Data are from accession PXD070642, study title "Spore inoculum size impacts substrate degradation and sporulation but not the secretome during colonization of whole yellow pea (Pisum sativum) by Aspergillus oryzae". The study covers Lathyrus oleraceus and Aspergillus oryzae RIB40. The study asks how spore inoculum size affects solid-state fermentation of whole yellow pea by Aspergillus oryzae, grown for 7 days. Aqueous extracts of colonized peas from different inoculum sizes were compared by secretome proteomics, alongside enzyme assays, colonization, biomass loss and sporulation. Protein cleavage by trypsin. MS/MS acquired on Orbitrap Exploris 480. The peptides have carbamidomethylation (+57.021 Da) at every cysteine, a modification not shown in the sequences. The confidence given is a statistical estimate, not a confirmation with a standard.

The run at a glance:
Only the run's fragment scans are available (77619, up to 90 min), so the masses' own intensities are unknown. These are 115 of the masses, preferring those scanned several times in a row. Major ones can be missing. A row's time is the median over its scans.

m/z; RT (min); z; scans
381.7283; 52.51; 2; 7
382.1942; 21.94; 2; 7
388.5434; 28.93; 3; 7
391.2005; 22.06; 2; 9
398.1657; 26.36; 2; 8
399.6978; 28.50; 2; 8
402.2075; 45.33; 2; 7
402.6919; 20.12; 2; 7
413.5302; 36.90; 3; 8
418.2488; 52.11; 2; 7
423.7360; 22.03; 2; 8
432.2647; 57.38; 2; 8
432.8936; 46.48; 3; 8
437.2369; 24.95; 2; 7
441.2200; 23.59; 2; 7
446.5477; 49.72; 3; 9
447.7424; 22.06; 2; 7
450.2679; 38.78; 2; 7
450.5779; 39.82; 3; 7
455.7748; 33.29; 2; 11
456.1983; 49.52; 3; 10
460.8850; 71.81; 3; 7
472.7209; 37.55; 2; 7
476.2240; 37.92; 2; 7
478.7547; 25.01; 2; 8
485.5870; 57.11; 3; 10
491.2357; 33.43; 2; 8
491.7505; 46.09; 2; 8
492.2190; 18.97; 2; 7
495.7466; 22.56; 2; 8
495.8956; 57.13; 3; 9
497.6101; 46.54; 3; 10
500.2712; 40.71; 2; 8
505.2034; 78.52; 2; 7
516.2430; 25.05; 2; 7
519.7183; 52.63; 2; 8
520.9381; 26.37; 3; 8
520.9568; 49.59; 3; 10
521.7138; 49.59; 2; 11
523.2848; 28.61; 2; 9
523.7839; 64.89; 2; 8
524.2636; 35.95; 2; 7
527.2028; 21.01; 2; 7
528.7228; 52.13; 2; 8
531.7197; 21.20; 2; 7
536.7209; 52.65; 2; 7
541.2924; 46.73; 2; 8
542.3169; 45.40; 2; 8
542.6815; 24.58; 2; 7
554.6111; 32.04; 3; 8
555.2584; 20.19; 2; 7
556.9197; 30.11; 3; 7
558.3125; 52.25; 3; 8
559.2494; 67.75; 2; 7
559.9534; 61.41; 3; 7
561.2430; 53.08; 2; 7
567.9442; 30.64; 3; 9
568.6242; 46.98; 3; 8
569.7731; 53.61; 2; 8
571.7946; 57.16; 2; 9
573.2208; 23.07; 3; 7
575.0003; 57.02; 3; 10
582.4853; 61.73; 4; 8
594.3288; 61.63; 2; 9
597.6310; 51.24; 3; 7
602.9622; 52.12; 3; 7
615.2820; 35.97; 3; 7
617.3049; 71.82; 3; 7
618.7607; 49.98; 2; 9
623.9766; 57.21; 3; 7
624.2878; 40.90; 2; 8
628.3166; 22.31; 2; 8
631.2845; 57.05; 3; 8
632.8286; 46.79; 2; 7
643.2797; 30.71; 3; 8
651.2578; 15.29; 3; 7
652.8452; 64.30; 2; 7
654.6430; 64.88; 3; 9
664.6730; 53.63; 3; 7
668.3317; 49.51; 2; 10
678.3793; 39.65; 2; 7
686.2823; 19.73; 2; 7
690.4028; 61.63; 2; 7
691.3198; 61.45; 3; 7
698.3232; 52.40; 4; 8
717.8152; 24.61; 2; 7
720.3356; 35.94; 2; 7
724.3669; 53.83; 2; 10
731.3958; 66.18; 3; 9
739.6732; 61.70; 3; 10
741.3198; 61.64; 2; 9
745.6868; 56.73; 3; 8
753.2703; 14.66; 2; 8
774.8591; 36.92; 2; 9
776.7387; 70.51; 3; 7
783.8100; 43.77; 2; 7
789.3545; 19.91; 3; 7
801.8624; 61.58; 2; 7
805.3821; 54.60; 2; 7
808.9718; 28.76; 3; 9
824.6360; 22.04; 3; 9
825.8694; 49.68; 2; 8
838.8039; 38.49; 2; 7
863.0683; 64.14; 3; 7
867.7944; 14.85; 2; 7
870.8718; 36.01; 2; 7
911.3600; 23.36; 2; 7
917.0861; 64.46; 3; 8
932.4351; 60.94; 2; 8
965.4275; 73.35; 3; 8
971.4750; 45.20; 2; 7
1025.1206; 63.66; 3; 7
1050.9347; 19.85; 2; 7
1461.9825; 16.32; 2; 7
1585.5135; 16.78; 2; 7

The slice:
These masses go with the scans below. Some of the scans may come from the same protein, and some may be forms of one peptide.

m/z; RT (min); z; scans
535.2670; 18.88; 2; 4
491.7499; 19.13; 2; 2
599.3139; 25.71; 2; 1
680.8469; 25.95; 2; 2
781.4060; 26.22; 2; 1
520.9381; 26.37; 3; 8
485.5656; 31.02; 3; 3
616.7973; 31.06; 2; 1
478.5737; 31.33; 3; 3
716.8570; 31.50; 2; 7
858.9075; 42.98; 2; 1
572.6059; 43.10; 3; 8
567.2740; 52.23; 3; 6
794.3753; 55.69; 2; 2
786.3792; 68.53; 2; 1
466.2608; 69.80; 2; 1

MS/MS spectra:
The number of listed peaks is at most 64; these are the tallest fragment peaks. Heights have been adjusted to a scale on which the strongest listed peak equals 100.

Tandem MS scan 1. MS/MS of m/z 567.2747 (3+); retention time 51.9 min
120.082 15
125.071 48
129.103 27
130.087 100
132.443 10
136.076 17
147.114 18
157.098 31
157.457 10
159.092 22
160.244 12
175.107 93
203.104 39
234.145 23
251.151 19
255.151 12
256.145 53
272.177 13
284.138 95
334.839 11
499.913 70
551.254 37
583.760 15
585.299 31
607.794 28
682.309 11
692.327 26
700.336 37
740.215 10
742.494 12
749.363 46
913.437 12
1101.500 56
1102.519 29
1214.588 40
Assignment: TTPWLGMNVDHDVSK [99%]
Protein: DNA, SC005 (AO090005000386, Q2USK9)
What each peak is: 129.103 y1-H2O, 130.087 y1-NH3, 147.114 y1, 159.092 W immonium, 175.107 a2, 203.104 b2, 234.145 y2, 256.145 internal PW-CO, 284.138 internal PW, 499.913 y13³⁺, 551.254 y10²⁺, 585.299 y5, 607.794 y11²⁺, 682.309 y6-H2O, 692.327 y12-NH3²⁺, 700.336 y6, 749.363 y13²⁺, 913.437 y8, 1101.500 y10, 1214.588 y11

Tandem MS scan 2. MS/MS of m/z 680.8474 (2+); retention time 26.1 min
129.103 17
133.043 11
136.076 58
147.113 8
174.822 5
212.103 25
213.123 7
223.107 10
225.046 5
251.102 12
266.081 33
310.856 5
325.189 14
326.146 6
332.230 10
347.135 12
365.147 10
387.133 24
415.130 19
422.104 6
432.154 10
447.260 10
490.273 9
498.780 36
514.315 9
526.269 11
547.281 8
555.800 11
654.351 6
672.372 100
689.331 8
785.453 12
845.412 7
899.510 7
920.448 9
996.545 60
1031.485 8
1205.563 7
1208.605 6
Assignment: YSNPNIPQDGKK [99%]
Protein: DNA, SC005 (AO090005000386, Q2USK9)
What each peak is: 129.103 y1-H2O, 136.076 Y immonium, 147.113 y1, 212.103 internal NP, 223.107 a2, 251.102 b2, 325.189 internal PNI, 326.146 internal NPN, 332.230 y3, 347.135 b3-H2O, 365.147 b3, 447.260 y4, 490.273 y9-NH3²⁺, 498.780 y9²⁺, 547.281 y10-NH3²⁺, 555.800 y10²⁺, 654.351 y6-H2O, 672.372 y6, 689.331 b6, 785.453 y7, 899.510 y8, 996.545 y9

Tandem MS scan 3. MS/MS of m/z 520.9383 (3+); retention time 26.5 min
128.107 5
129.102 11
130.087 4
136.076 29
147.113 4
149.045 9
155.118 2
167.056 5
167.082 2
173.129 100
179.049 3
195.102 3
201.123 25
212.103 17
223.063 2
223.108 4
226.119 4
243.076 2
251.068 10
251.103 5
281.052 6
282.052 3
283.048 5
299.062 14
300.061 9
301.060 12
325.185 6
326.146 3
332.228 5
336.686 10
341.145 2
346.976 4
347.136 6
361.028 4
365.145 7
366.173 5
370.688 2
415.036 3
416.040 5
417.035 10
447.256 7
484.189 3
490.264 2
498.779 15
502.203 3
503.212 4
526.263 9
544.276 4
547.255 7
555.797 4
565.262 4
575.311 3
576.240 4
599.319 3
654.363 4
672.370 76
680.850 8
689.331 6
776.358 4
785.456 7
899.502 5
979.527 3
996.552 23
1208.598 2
Relative to scan 2, the neutral mass is about 200.11 Da heavier. Shared peaks include that scan's y3, y4, y6, y7, y8, y9, y9²⁺ and y10²⁺. Moved by the same mass: scan 2's b3 to 565.262 (b5 here).
Assignment: TVYSNPNIPQDGKK [99%]
Protein: DNA, SC005 (AO090005000386, Q2USK9)
What each peak is: 129.102 y1-H2O, 130.087 y1-NH3, 136.076 Y immonium, 147.113 y1, 173.129 a2, 201.123 b2, 212.103 internal NP, 223.108 internal YS-CO, 226.119 internal PQ, 251.103 internal YS, 325.185 internal PNI, 326.146 internal NPN, 332.228 y3, 336.686 y6²⁺, 341.145 internal PQD, 347.136 internal YSN-H2O, 365.145 internal YSN, 447.256 y4, 490.264 y9-NH3²⁺, 498.779 y9²⁺, 526.263 internal PQDGK, 547.255 b5-H2O, 555.797 y10²⁺, 565.262 b5, 575.311 y5, 599.319 y11²⁺, 654.363 y6-H2O, 672.370 y6, 680.850 y12²⁺, 776.358 b7, 785.456 y7, 899.502 y8, 979.527 y9-NH3, 996.552 y9

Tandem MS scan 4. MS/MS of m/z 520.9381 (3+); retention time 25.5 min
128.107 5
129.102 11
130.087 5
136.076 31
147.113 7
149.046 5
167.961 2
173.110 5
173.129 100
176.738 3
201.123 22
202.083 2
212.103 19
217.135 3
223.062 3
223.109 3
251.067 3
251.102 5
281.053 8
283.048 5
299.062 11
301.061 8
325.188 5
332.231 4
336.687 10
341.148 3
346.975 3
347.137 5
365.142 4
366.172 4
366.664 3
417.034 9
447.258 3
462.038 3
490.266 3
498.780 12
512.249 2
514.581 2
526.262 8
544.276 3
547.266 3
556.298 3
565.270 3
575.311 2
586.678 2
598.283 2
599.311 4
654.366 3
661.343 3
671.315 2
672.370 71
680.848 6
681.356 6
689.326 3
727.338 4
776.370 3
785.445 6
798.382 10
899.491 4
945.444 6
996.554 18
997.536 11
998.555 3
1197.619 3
The same precursor as scan 3. The peaks in common include that scan's y6, y6²⁺, y7, y8, y9, y9²⁺, y11²⁺ and y12²⁺.
Assignment: TVYSNPNIPQDGKK [99%]
Protein: DNA, SC005 (AO090005000386, Q2USK9)
What each peak is: 129.102 y1-H2O, 130.087 y1-NH3, 136.076 Y immonium, 147.113 y1, 173.129 a2, 201.123 b2, 202.083 internal SN, 212.103 internal NP, 223.109 internal YS-CO, 251.102 internal YS, 325.188 internal PNI, 332.231 y3, 336.687 y6²⁺, 341.148 internal PQD, 447.258 y4, 490.266 y9-NH3²⁺, 498.780 y9²⁺, 526.262 internal PQDGK, 565.270 b5, 575.311 y5, 599.311 y11²⁺, 654.366 y6-H2O, 672.370 y6, 680.848 y12²⁺, 776.370 b7, 785.445 y7, 899.491 y8, 996.554 y9, 1197.619 y11

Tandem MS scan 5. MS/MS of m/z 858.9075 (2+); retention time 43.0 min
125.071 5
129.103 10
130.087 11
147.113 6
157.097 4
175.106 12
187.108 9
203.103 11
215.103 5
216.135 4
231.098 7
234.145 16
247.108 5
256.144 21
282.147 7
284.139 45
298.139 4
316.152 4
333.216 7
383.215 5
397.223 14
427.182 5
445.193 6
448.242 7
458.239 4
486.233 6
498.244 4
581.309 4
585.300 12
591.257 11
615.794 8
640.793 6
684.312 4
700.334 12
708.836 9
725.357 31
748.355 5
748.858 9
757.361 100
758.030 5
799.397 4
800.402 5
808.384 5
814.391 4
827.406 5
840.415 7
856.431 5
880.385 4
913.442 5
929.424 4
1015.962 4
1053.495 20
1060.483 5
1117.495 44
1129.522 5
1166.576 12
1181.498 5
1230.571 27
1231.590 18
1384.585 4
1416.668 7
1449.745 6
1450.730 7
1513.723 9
Assignment: TTPWLGM[+15.9949]NVDHDVSK picked at isotope +1 [99%]
Protein: DNA, SC005 (AO090005000386, Q2USK9)
What each peak is: 129.103 y1-H2O, 130.087 y1-NH3, 147.113 y1, 175.106 a2, 187.108 internal VS, 203.103 b2, 215.103 internal VD, 216.135 y2-H2O, 234.145 y2, 256.144 internal PW-CO, 282.147 b3-H2O, 284.139 internal PW, 333.216 y3, 397.223 internal PWL, 448.242 y4, 458.239 a4, 486.233 b4, 581.309 b5-H2O, 585.300 y5, 615.794 y11²⁺, 700.334 y6, 708.836 y12²⁺, 725.357 y13-CH4SO²⁺, 748.355 y13-H2O²⁺, 748.858 y13-NH3²⁺, 757.361 y13²⁺, 799.397 y7, 800.402 y7 M+1, 913.442 y8, 1053.495 y10-CH4SO, 1060.483 y9, 1117.495 y10, 1166.576 y11-CH4SO, 1230.571 y11, 1416.668 y12, 1513.723 y13

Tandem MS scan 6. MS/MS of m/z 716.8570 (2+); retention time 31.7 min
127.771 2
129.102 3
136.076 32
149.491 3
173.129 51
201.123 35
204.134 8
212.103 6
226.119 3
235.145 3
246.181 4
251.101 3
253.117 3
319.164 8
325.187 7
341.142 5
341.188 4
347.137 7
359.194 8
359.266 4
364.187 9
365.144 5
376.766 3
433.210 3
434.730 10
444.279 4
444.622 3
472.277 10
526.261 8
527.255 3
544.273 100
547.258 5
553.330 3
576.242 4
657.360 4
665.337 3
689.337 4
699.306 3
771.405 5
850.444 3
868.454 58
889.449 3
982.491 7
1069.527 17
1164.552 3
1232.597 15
Relative to scan 4, the neutral mass is about 128.09 Da lighter. The peaks in common include scan 4's b2. Shifted by that mass: that scan's y3 to 204.134 (y2 here), y4 to 319.164 (y3 here), y6 to 544.273 (y5 here), y7 to 657.360 (y6 here), y8 to 771.405 (y7 here).
Assignment: TVYSNPNIPQDGK [99%]
Protein: DNA, SC005 (AO090005000386, Q2USK9)
What each peak is: 129.102 y1-H2O, 136.076 Y immonium, 173.129 a2, 201.123 b2, 204.134 y2, 212.103 internal NP, 226.119 internal PQ, 251.101 internal YS, 319.164 y3, 325.187 internal PNI, 347.137 internal YSN-H2O, 364.187 b3, 365.144 internal YSN, 433.210 b4-H2O, 434.730 y8²⁺, 526.261 y5-H2O, 544.273 y5, 547.258 b5-H2O, 657.360 y6, 771.405 y7, 850.444 y8-H2O, 868.454 y8, 889.449 b8, 982.491 y9, 1069.527 y10, 1232.597 y11

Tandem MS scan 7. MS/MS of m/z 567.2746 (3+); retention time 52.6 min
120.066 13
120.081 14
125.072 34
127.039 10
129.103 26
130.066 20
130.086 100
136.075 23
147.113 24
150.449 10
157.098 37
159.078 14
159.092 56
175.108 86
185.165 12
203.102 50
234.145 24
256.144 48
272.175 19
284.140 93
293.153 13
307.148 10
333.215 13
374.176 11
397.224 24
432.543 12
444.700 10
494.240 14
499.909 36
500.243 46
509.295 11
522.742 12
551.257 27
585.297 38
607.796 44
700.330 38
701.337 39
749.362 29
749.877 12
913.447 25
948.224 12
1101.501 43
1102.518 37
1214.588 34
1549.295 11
Same precursor as scan 1. Shared peaks include scan 1's y6, y8, y10, y10²⁺, y11, y11²⁺, y13²⁺ and y13³⁺.
Assignment: TTPWLGMNVDHDVSK [99%]
Protein: DNA, SC005 (AO090005000386, Q2USK9)
What each peak is: 129.103 y1-H2O, 130.086 y1-NH3, 147.113 y1, 159.092 W immonium, 175.108 a2, 203.102 b2, 234.145 y2, 256.144 internal PW-CO, 284.140 internal PW, 293.153 y5²⁺, 333.215 y3, 397.224 internal PWL, 499.909 y13³⁺, 500.243 y13³⁺ M+1, 522.742 y9²⁺, 551.257 y10²⁺, 585.297 y5, 607.796 y11²⁺, 700.330 y6, 749.362 y13²⁺, 913.447 y8, 1101.501 y10, 1214.588 y11

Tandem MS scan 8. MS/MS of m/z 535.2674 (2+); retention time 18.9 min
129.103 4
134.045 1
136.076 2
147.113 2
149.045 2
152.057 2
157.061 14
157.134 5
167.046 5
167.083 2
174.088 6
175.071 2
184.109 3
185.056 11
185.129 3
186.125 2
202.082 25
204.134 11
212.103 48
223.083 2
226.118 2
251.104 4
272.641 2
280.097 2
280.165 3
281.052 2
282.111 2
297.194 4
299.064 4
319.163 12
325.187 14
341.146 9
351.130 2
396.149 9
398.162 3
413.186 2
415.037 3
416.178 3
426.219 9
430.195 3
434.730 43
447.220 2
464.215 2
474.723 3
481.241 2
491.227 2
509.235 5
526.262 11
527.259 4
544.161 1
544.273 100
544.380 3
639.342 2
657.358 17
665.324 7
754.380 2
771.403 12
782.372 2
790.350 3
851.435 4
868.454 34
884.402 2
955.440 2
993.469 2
Compared with scan 6, the neutral mass is about 363.18 Da lighter. The peaks in common include scan 6's y2, y3, y5, y6, y7, y8 and y8²⁺. Moved by the same mass: scan 6's b8 to 526.262 (b5 here).
Assignment: SNPNIPQDGK [99%]
Protein: DNA, SC005 (AO090005000386, Q2USK9)
What each peak is: 129.103 y1-H2O, 147.113 y1, 174.088 a2, 184.109 internal NP-CO, 185.056 b2-NH3, 186.125 y2-H2O, 202.082 b2, 204.134 y2, 212.103 internal NP, 226.118 internal PQ, 272.641 y5²⁺, 282.111 b3-NH3, 319.163 y3, 325.187 internal PNI, 341.146 internal PQD, 396.149 b4-NH3, 426.219 y8-NH3²⁺, 430.195 y4-NH3, 434.730 y8²⁺, 447.220 y4, 509.235 b5-NH3, 526.262 b5, 544.273 y5, 639.342 y6-H2O, 657.358 y6, 665.324 internal PNIPQD, 754.380 y7-NH3, 771.403 y7, 851.435 y8-NH3, 868.454 y8

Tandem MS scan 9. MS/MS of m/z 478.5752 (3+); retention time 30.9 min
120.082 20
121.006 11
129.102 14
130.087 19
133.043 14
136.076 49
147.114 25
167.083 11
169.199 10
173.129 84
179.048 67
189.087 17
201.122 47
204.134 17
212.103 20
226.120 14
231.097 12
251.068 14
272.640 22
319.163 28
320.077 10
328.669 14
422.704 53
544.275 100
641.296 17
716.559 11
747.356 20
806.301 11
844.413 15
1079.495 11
Assignment: TVYSNPNIPQDGK picked at isotope +1 [90%]
Protein: DNA, SC005 (AO090005000386, Q2USK9)
What each peak is: 129.102 y1-H2O, 130.087 y1-NH3, 136.076 Y immonium, 147.114 y1, 173.129 a2, 201.122 b2, 204.134 y2, 212.103 internal NP, 226.120 internal PQ, 272.640 y5²⁺, 319.163 y3, 544.275 y5

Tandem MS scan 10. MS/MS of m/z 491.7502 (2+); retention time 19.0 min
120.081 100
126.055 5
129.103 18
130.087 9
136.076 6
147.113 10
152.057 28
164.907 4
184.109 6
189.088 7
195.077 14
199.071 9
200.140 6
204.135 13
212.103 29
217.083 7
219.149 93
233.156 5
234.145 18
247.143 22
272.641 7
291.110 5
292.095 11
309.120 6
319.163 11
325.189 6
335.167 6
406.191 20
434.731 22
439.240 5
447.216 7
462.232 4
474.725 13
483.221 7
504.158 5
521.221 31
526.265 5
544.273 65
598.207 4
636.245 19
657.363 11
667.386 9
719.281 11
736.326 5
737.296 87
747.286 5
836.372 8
Against scan 8, the neutral mass is about 87.03 Da lighter. The peaks in common include that scan's y1, y2, y3, y4, y5, y5²⁺, y6 and y8²⁺.
Assignment: NPNIPQDGK [99%]
Protein: DNA, SC005 (AO090005000386, Q2USK9)
What each peak is: 129.103 y1-H2O, 130.087 y1-NH3, 147.113 y1, 184.109 a2, 195.077 b2-NH3, 204.135 y2, 212.103 b2, 272.641 y5²⁺, 309.120 b3-NH3, 319.163 y3, 325.189 internal PNI, 434.731 y8²⁺, 447.216 y4, 526.265 y5-H2O, 544.273 y5, 657.363 y6

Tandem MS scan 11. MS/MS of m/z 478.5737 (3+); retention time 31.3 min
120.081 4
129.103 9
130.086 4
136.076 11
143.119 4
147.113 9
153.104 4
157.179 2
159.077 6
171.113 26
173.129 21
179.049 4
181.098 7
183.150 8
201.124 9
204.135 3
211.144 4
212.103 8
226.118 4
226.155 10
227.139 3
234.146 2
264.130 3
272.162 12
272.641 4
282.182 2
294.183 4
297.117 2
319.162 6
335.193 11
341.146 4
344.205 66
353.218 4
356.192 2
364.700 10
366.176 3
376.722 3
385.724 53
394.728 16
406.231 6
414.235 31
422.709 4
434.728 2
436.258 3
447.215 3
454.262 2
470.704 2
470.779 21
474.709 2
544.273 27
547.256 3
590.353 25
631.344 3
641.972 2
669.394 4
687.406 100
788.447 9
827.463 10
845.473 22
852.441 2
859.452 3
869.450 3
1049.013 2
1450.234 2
Assignment: TVYSNPNIPQDGK picked at isotope +1 [95%]
Protein: DNA, SC005 (AO090005000386, Q2USK9)
What each peak is: 129.103 y1-H2O, 130.086 y1-NH3, 136.076 Y immonium, 147.113 y1, 173.129 a2, 201.124 b2, 204.135 y2, 264.130 y5-NH3²⁺, 272.641 y5²⁺, 319.162 y3, 434.728 y8²⁺, 447.215 y4, 544.273 y5, 547.256 b5-H2O

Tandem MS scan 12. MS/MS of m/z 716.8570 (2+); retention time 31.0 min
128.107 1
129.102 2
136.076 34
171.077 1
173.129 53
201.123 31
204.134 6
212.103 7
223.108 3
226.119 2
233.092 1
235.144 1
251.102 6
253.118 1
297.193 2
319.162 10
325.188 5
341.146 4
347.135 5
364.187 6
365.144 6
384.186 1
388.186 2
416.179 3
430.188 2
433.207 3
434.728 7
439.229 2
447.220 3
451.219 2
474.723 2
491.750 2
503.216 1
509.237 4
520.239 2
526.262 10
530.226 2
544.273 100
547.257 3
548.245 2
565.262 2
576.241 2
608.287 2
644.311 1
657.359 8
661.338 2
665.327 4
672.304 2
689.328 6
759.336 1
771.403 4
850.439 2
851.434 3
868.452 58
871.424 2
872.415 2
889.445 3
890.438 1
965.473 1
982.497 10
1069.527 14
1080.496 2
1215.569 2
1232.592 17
Same precursor as scan 6. Shared peaks include scan 6's y5, y6, y7, y8, y8²⁺, y9, y10 and y11.
Assignment: TVYSNPNIPQDGK [99%]
Protein: DNA, SC005 (AO090005000386, Q2USK9)
What each peak is: 129.102 y1-H2O, 136.076 Y immonium, 173.129 a2, 201.123 b2, 204.134 y2, 212.103 internal NP, 223.108 internal YS-CO, 226.119 internal PQ, 233.092 internal YS-H2O, 251.102 internal YS, 319.162 y3, 325.188 internal PNI, 341.146 internal PQD, 347.135 internal YSN-H2O, 364.187 b3, 365.144 internal YSN, 430.188 y4-NH3, 433.207 b4-H2O, 434.728 y8²⁺, 439.229 internal NPNI, 447.220 y4, 451.219 b4, 491.750 y9²⁺, 526.262 y5-H2O, 544.273 y5, 547.257 b5-H2O, 565.262 b5, 608.287 y11-NH3²⁺, 644.311 b6-H2O, 657.359 y6, 665.327 internal PNIPQD, 759.336 b7-NH3, 771.403 y7, 850.439 y8-H2O, 851.434 y8-NH3, 868.452 y8, 871.424 b8-H2O, 872.415 b8-NH3, 889.445 b8, 965.473 y9-NH3, 982.497 y9, 1069.527 y10, 1215.569 y11-NH3, 1232.592 y11

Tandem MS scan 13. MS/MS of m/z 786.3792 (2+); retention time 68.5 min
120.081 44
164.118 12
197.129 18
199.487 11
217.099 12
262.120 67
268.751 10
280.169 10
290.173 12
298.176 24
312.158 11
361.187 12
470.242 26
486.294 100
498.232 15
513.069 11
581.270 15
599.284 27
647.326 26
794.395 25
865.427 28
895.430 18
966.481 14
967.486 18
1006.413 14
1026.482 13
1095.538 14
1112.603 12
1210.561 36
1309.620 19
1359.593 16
Assignment: VLADFMQSVQDYR [85%]
Protein: DNA, SC005 (AO090005000386, Q2USK9)
What each peak is: 120.081 F immonium, 581.270 y4, 895.430 y7, 1026.482 y8, 1359.593 y11

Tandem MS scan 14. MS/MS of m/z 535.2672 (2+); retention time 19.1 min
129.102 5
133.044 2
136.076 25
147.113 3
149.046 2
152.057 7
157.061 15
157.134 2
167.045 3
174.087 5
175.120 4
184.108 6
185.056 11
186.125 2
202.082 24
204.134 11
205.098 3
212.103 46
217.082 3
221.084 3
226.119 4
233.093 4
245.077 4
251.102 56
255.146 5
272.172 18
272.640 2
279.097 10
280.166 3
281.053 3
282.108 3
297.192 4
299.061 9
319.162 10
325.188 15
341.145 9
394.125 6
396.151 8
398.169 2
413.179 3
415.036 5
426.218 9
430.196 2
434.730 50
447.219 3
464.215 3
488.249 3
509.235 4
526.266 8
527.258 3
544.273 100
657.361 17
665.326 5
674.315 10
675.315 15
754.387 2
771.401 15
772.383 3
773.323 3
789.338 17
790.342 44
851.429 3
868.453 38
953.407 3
Same precursor as scan 8 and at about the same time. The peaks in common include that scan's y3, y4, y5, y5²⁺, y6, y7, y8 and y8²⁺.
Assignment: SNPNIPQDGK [99%]
Protein: DNA, SC005 (AO090005000386, Q2USK9)
What each peak is: 129.102 y1-H2O, 147.113 y1, 174.087 a2, 184.108 internal NP-CO, 185.056 b2-NH3, 186.125 y2-H2O, 202.082 b2, 204.134 y2, 212.103 internal NP, 226.119 internal PQ, 272.640 y5²⁺, 282.108 b3-NH3, 319.162 y3, 325.188 internal PNI, 341.145 internal PQD, 396.151 b4-NH3, 398.169 internal PQDG, 413.179 b4, 426.218 y8-NH3²⁺, 430.196 y4-NH3, 434.730 y8²⁺, 447.219 y4, 509.235 b5-NH3, 526.266 b5, 544.273 y5, 657.361 y6, 665.326 internal PNIPQD, 771.401 y7, 851.429 y8-NH3, 868.453 y8

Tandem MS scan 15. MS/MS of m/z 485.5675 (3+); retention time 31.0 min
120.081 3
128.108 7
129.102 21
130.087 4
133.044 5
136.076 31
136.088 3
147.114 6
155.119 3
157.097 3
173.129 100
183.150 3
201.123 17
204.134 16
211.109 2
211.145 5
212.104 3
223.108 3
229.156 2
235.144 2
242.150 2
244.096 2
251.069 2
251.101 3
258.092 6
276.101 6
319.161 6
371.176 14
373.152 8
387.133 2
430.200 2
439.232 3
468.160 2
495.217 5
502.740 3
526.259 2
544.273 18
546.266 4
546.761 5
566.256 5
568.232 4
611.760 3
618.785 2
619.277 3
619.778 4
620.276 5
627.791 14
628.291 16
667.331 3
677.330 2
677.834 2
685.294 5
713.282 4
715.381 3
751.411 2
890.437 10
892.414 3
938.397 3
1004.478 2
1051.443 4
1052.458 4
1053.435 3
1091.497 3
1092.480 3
Relative to scan 6, the neutral mass is about 21.98 Da heavier. Recurring here: scan 6's b2 and y2. Moved by the same mass: scan 6's y5 to 566.256, y8 to 890.437, y9 to 1004.478, y10 to 1091.497.
Assignment: TVYSNPNIPQDGK and a sodium ion in place of a proton (+21.982 Da), position not fixed by the fragments [90%]
Protein: DNA, SC005 (AO090005000386, Q2USK9)
What each peak is: 129.102 y1-H2O, 130.087 y1-NH3, 136.076 Y immonium, 147.114 y1, 173.129 a2, 183.150 internal IP-CO, 201.123 b2, 204.134 y2, 211.145 internal IP, 212.104 internal NP, 223.108 internal YS-CO, 251.101 internal YS, 439.232 internal NPNI, 502.740 y9²⁺, 546.266 y10²⁺, 566.256 y5, 618.785 y11-H2O²⁺, 619.277 y11-NH3²⁺, 619.778 y11-NH3²⁺ M+1, 620.276 y11-NH3²⁺ M+2, 627.791 y11²⁺, 628.291 y11²⁺ M+1, 677.330 y12²⁺, 677.834 y12²⁺ M+1, 890.437 y8, 1004.478 y9, 1091.497 y10

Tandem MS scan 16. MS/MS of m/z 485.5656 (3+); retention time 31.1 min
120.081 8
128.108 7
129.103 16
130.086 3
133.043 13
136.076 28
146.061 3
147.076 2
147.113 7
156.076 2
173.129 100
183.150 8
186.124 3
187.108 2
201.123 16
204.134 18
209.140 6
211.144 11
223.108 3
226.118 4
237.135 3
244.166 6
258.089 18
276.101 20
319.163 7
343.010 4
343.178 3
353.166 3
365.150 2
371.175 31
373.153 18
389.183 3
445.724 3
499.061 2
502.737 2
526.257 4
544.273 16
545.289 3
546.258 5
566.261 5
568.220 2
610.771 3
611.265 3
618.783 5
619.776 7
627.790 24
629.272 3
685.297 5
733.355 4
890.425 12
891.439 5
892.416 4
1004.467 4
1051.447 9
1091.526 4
Same precursor as scan 15 and at about the same time. The peaks in common include that scan's y1, y2, y5, y8, y9, y9²⁺, y10²⁺ and y11²⁺.
Assignment: TVYSNPNIPQDGK plus a sodium ion in place of a proton (+21.982 Da), site not determined [90%]
Protein: DNA, SC005 (AO090005000386, Q2USK9)
What each peak is: 129.103 y1-H2O, 130.086 y1-NH3, 136.076 Y immonium, 147.113 y1, 173.129 a2, 183.150 internal IP-CO, 186.124 y2-H2O, 187.108 y2-NH3, 201.123 b2, 204.134 y2, 211.144 internal IP, 226.118 internal PQ, 445.724 y8²⁺, 502.737 y9²⁺, 546.258 y10²⁺, 566.261 y5, 618.783 y11-H2O²⁺, 627.790 y11²⁺, 890.425 y8, 1004.467 y9, 1091.526 y10

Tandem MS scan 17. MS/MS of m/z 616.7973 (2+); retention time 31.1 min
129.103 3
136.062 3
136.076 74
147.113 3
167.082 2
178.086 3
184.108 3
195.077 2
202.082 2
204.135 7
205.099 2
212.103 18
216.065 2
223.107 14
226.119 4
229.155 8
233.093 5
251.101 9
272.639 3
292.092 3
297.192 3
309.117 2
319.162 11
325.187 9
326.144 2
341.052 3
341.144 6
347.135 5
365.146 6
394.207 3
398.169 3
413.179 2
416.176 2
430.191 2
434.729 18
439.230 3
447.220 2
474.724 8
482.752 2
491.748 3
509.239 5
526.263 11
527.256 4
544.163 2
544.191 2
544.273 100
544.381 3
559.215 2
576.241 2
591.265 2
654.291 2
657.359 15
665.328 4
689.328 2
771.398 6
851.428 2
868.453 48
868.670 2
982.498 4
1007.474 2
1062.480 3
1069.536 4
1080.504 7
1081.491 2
Compared with scan 2, the neutral mass is about 128.10 Da lighter. Recurring here: that scan's b2, b3, b6 and y1. Shifted by that mass: scan 2's y3 to 204.135 (y2 here), y4 to 319.162 (y3 here), y6 to 544.273 (y5 here), y7 to 657.359 (y6 here), y8 to 771.398 (y7 here).
Assignment: YSNPNIPQDGK [99%]
Protein: DNA, SC005 (AO090005000386, Q2USK9)
What each peak is: 129.103 y1-H2O, 136.076 Y immonium, 147.113 y1, 184.108 internal NP-CO, 202.082 internal SN, 204.135 y2, 212.103 internal NP, 223.107 a2, 226.119 internal PQ, 233.093 b2-H2O, 251.101 b2, 272.639 y5²⁺, 319.162 y3, 325.187 internal PNI, 326.144 internal NPN, 341.144 internal PQD, 347.135 b3-H2O, 365.146 b3, 398.169 internal PQDG, 413.179 internal SNPN, 430.191 y4-NH3, 434.729 y8²⁺, 439.230 internal NPNI, 447.220 y4, 482.752 y9-H2O²⁺, 491.748 y9²⁺, 526.263 y5-H2O, 544.273 y5, 559.215 b5-NH3, 576.241 b5, 657.359 y6, 665.328 internal PNIPQD, 689.328 b6, 771.398 y7, 851.428 y8-NH3, 868.453 y8, 982.498 y9, 1069.536 y10

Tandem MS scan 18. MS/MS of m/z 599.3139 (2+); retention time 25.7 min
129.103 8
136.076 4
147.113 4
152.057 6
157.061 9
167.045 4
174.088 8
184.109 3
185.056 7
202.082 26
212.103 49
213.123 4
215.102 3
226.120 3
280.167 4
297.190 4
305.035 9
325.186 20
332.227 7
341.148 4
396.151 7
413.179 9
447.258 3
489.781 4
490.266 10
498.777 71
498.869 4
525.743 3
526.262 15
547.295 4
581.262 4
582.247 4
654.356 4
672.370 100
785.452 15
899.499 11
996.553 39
Against scan 8, this peptide measures about 128.09 Da heavier. Shared peaks include scan 8's b2, b5 and y1. Moved by the same mass: scan 8's y2 to 332.227 (y3 here), y3 to 447.258 (y4 here), y5 to 672.370 (y6 here), y6 to 785.452 (y7 here), y7 to 899.499 (y8 here).
Assignment: SNPNIPQDGKK [99%]
Protein: DNA, SC005 (AO090005000386, Q2USK9)
What each peak is: 129.103 y1-H2O, 147.113 y1, 174.088 a2, 184.109 internal NP-CO, 185.056 b2-NH3, 202.082 b2, 212.103 internal NP, 226.120 internal PQ, 325.186 internal PNI, 332.227 y3, 341.148 internal PQD, 396.151 b4-NH3, 413.179 b4, 447.258 y4, 490.266 y9-NH3²⁺, 498.777 y9²⁺, 526.262 b5, 547.295 y10-NH3²⁺, 654.356 y6-H2O, 672.370 y6, 785.452 y7, 899.499 y8, 996.553 y9

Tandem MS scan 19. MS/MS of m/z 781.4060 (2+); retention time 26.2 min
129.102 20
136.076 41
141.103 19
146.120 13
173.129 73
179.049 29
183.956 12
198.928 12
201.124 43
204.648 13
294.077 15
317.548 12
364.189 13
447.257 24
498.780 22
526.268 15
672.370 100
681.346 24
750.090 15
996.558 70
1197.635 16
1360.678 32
Assignment: TVYSNPNIPQDGKK picked at isotope +1 [90%]
Protein: DNA, SC005 (AO090005000386, Q2USK9)
What each peak is: 129.102 y1-H2O, 136.076 Y immonium, 173.129 a2, 201.124 b2, 364.189 b3, 447.257 y4, 498.780 y9²⁺, 526.268 internal PQDGK, 672.370 y6, 996.558 y9, 1197.635 y11, 1360.678 y12

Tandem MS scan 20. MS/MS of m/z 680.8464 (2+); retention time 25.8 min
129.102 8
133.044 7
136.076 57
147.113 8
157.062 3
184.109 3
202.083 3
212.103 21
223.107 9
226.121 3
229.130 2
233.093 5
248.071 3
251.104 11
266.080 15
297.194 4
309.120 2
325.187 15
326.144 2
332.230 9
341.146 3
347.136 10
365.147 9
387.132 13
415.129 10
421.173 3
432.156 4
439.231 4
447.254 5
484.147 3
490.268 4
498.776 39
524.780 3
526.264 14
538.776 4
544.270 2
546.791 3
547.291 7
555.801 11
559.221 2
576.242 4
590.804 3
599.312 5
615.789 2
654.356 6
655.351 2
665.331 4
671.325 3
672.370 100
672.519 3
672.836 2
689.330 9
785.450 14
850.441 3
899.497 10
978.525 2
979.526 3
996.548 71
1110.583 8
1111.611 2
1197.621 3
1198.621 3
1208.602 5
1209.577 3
The same precursor as scan 2 and at about the same time. The peaks in common include that scan's y3, y4, y6, y7, y8, y9, y9²⁺ and y10²⁺.
Assignment: YSNPNIPQDGKK [99%]
Protein: DNA, SC005 (AO090005000386, Q2USK9)
What each peak is: 129.102 y1-H2O, 136.076 Y immonium, 147.113 y1, 184.109 internal NP-CO, 202.083 internal SN, 212.103 internal NP, 223.107 a2, 226.121 internal PQ, 233.093 b2-H2O, 251.104 b2, 325.187 internal PNI, 326.144 internal NPN, 332.230 y3, 341.146 internal PQD, 347.136 b3-H2O, 365.147 b3, 439.231 internal NPNI, 447.254 y4, 490.268 y9-NH3²⁺, 498.776 y9²⁺, 526.264 internal PQDGK, 546.791 y10-H2O²⁺, 547.291 y10-NH3²⁺, 555.801 y10²⁺, 559.221 b5-NH3, 576.242 b5, 590.804 y11-NH3²⁺, 599.312 y11²⁺, 654.356 y6-H2O, 655.351 y6-NH3, 665.331 internal PNIPQD, 671.325 b6-H2O, 672.370 y6, 689.330 b6, 785.450 y7, 899.497 y8, 978.525 y9-H2O, 979.526 y9-NH3, 996.548 y9, 1110.583 y10, 1197.621 y11, 1198.621 y11 M+1

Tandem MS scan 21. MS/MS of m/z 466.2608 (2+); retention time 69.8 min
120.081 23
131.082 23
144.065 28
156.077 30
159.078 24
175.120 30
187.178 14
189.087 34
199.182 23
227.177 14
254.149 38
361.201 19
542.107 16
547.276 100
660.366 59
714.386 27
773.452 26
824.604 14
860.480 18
Assignment: ASLIWWR [99%]
Protein: DNA, SC005 (AO090005000386, Q2USK9)
What each peak is: 131.082 a2, 159.078 b2, 175.120 y1, 199.182 internal LI-CO, 227.177 internal LI, 254.149 b3-H2O, 361.201 y2, 547.276 y3, 660.366 y4, 773.452 y5, 860.480 y6

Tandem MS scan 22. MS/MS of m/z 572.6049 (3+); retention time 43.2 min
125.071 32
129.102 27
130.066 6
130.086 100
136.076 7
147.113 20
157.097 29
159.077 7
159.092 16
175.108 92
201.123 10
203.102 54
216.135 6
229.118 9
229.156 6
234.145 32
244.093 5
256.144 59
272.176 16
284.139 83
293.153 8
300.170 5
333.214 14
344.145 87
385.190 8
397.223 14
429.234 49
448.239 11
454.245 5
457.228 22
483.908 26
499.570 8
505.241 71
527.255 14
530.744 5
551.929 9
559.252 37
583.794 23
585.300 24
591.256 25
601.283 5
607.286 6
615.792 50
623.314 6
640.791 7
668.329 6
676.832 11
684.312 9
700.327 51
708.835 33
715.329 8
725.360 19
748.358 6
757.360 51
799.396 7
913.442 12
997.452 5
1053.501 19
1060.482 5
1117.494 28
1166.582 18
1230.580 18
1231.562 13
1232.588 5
Against scan 1, this peptide measures about 15.99 Da heavier. The peaks in common include that scan's b2, y1, y2, y5, y6 and y8. Moved by the same mass, divided by the ion's charge: scan 1's y10 to 1117.494, y10²⁺ to 559.252, y11 to 1230.580, y11²⁺ to 615.792, y13²⁺ to 757.360.
Assignment: TTPWLGM[+15.9949]NVDHDVSK [99%]
Protein: DNA, SC005 (AO090005000386, Q2USK9)
What each peak is: 129.102 y1-H2O, 130.086 y1-NH3, 147.113 y1, 159.092 W immonium, 175.108 a2, 203.102 b2, 216.135 y2-H2O, 234.145 y2, 256.144 internal PW-CO, 272.176 internal WL-CO, 284.139 internal PW, 293.153 y5²⁺, 300.170 internal WL, 333.214 y3, 385.190 internal TPW, 397.223 internal PWL, 448.239 y4, 454.245 internal PWLG, 457.228 y8²⁺, 505.241 y13³⁺, 527.255 y10-CH4SO²⁺, 530.744 y9²⁺, 559.252 y10²⁺, 583.794 y11-CH4SO²⁺, 585.300 y5, 601.283 internal PWLGM[+15.9949], 607.286 y11-NH3²⁺, 615.792 y11²⁺, 676.832 y12-CH4SO²⁺, 700.327 y6, 708.835 y12²⁺, 715.329 internal PWLGM[+15.9949]N, 725.360 y13-CH4SO²⁺, 748.358 y13-H2O²⁺, 757.360 y13²⁺, 799.396 y7, 913.442 y8, 1053.501 y10-CH4SO, 1060.482 y9, 1117.494 y10, 1166.582 y11-CH4SO, 1230.580 y11

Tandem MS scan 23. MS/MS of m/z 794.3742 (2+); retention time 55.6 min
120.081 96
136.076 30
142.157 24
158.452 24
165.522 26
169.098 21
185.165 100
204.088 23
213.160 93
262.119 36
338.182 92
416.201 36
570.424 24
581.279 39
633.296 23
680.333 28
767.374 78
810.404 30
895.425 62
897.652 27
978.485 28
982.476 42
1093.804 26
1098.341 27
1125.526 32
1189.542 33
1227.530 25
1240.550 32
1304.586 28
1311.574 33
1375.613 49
Against scan 13, this peptide measures about 15.99 Da heavier. Recurring here: that scan's y4 and y7. Shifted by that mass: that scan's y11 to 1375.613.
Assignment: VLADFM[+15.9949]QSVQDYR [99%]
Protein: DNA, SC005 (AO090005000386, Q2USK9)
What each peak is: 120.081 F immonium, 136.076 Y immonium, 185.165 a2, 213.160 b2, 338.182 y2, 581.279 y4, 680.333 y5, 767.374 y6, 895.425 y7, 1189.542 y9, 1375.613 y11

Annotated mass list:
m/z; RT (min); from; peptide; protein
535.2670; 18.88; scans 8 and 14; SNPNIPQDGK; DNA, SC005 (Q2USK9)
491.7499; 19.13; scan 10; NPNIPQDGK; DNA, SC005 (Q2USK9)
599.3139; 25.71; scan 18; SNPNIPQDGKK; DNA, SC005 (Q2USK9)
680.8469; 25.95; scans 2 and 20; YSNPNIPQDGKK; DNA, SC005 (Q2USK9)
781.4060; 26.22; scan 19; TVYSNPNIPQDGKK picked at isotope +1; DNA, SC005 (Q2USK9)
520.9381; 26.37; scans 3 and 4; TVYSNPNIPQDGKK; DNA, SC005 (Q2USK9)
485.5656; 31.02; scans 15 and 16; TVYSNPNIPQDGK plus a sodium ion in place of a proton (+21.982 Da), site not determined; DNA, SC005 (Q2USK9)
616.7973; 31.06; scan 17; YSNPNIPQDGK; DNA, SC005 (Q2USK9)
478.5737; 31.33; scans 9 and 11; TVYSNPNIPQDGK picked at isotope +1; DNA, SC005 (Q2USK9)
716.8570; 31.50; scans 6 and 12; TVYSNPNIPQDGK; DNA, SC005 (Q2USK9)
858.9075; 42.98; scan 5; TTPWLGM[+15.9949]NVDHDVSK picked at isotope +1; DNA, SC005 (Q2USK9)
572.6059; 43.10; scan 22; TTPWLGM[+15.9949]NVDHDVSK; DNA, SC005 (Q2USK9)
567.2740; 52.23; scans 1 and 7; TTPWLGMNVDHDVSK; DNA, SC005 (Q2USK9)
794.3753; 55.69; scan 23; VLADFM[+15.9949]QSVQDYR; DNA, SC005 (Q2USK9)
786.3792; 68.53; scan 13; VLADFMQSVQDYR; DNA, SC005 (Q2USK9)
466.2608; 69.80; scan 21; ASLIWWR; DNA, SC005 (Q2USK9)

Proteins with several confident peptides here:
- Scans 1, 2, 3, 4, 5, 6, 7, 8, 9, 10, 11, 12, 13, 14, 15, 16, 17, 18, 19, 20, 21, 22 and 23: 10 peptides of DNA, SC005 (AO090005000386, Q2USK9). These scans cover residues 72-84, 87-107 and 127-141 of its 284 residues.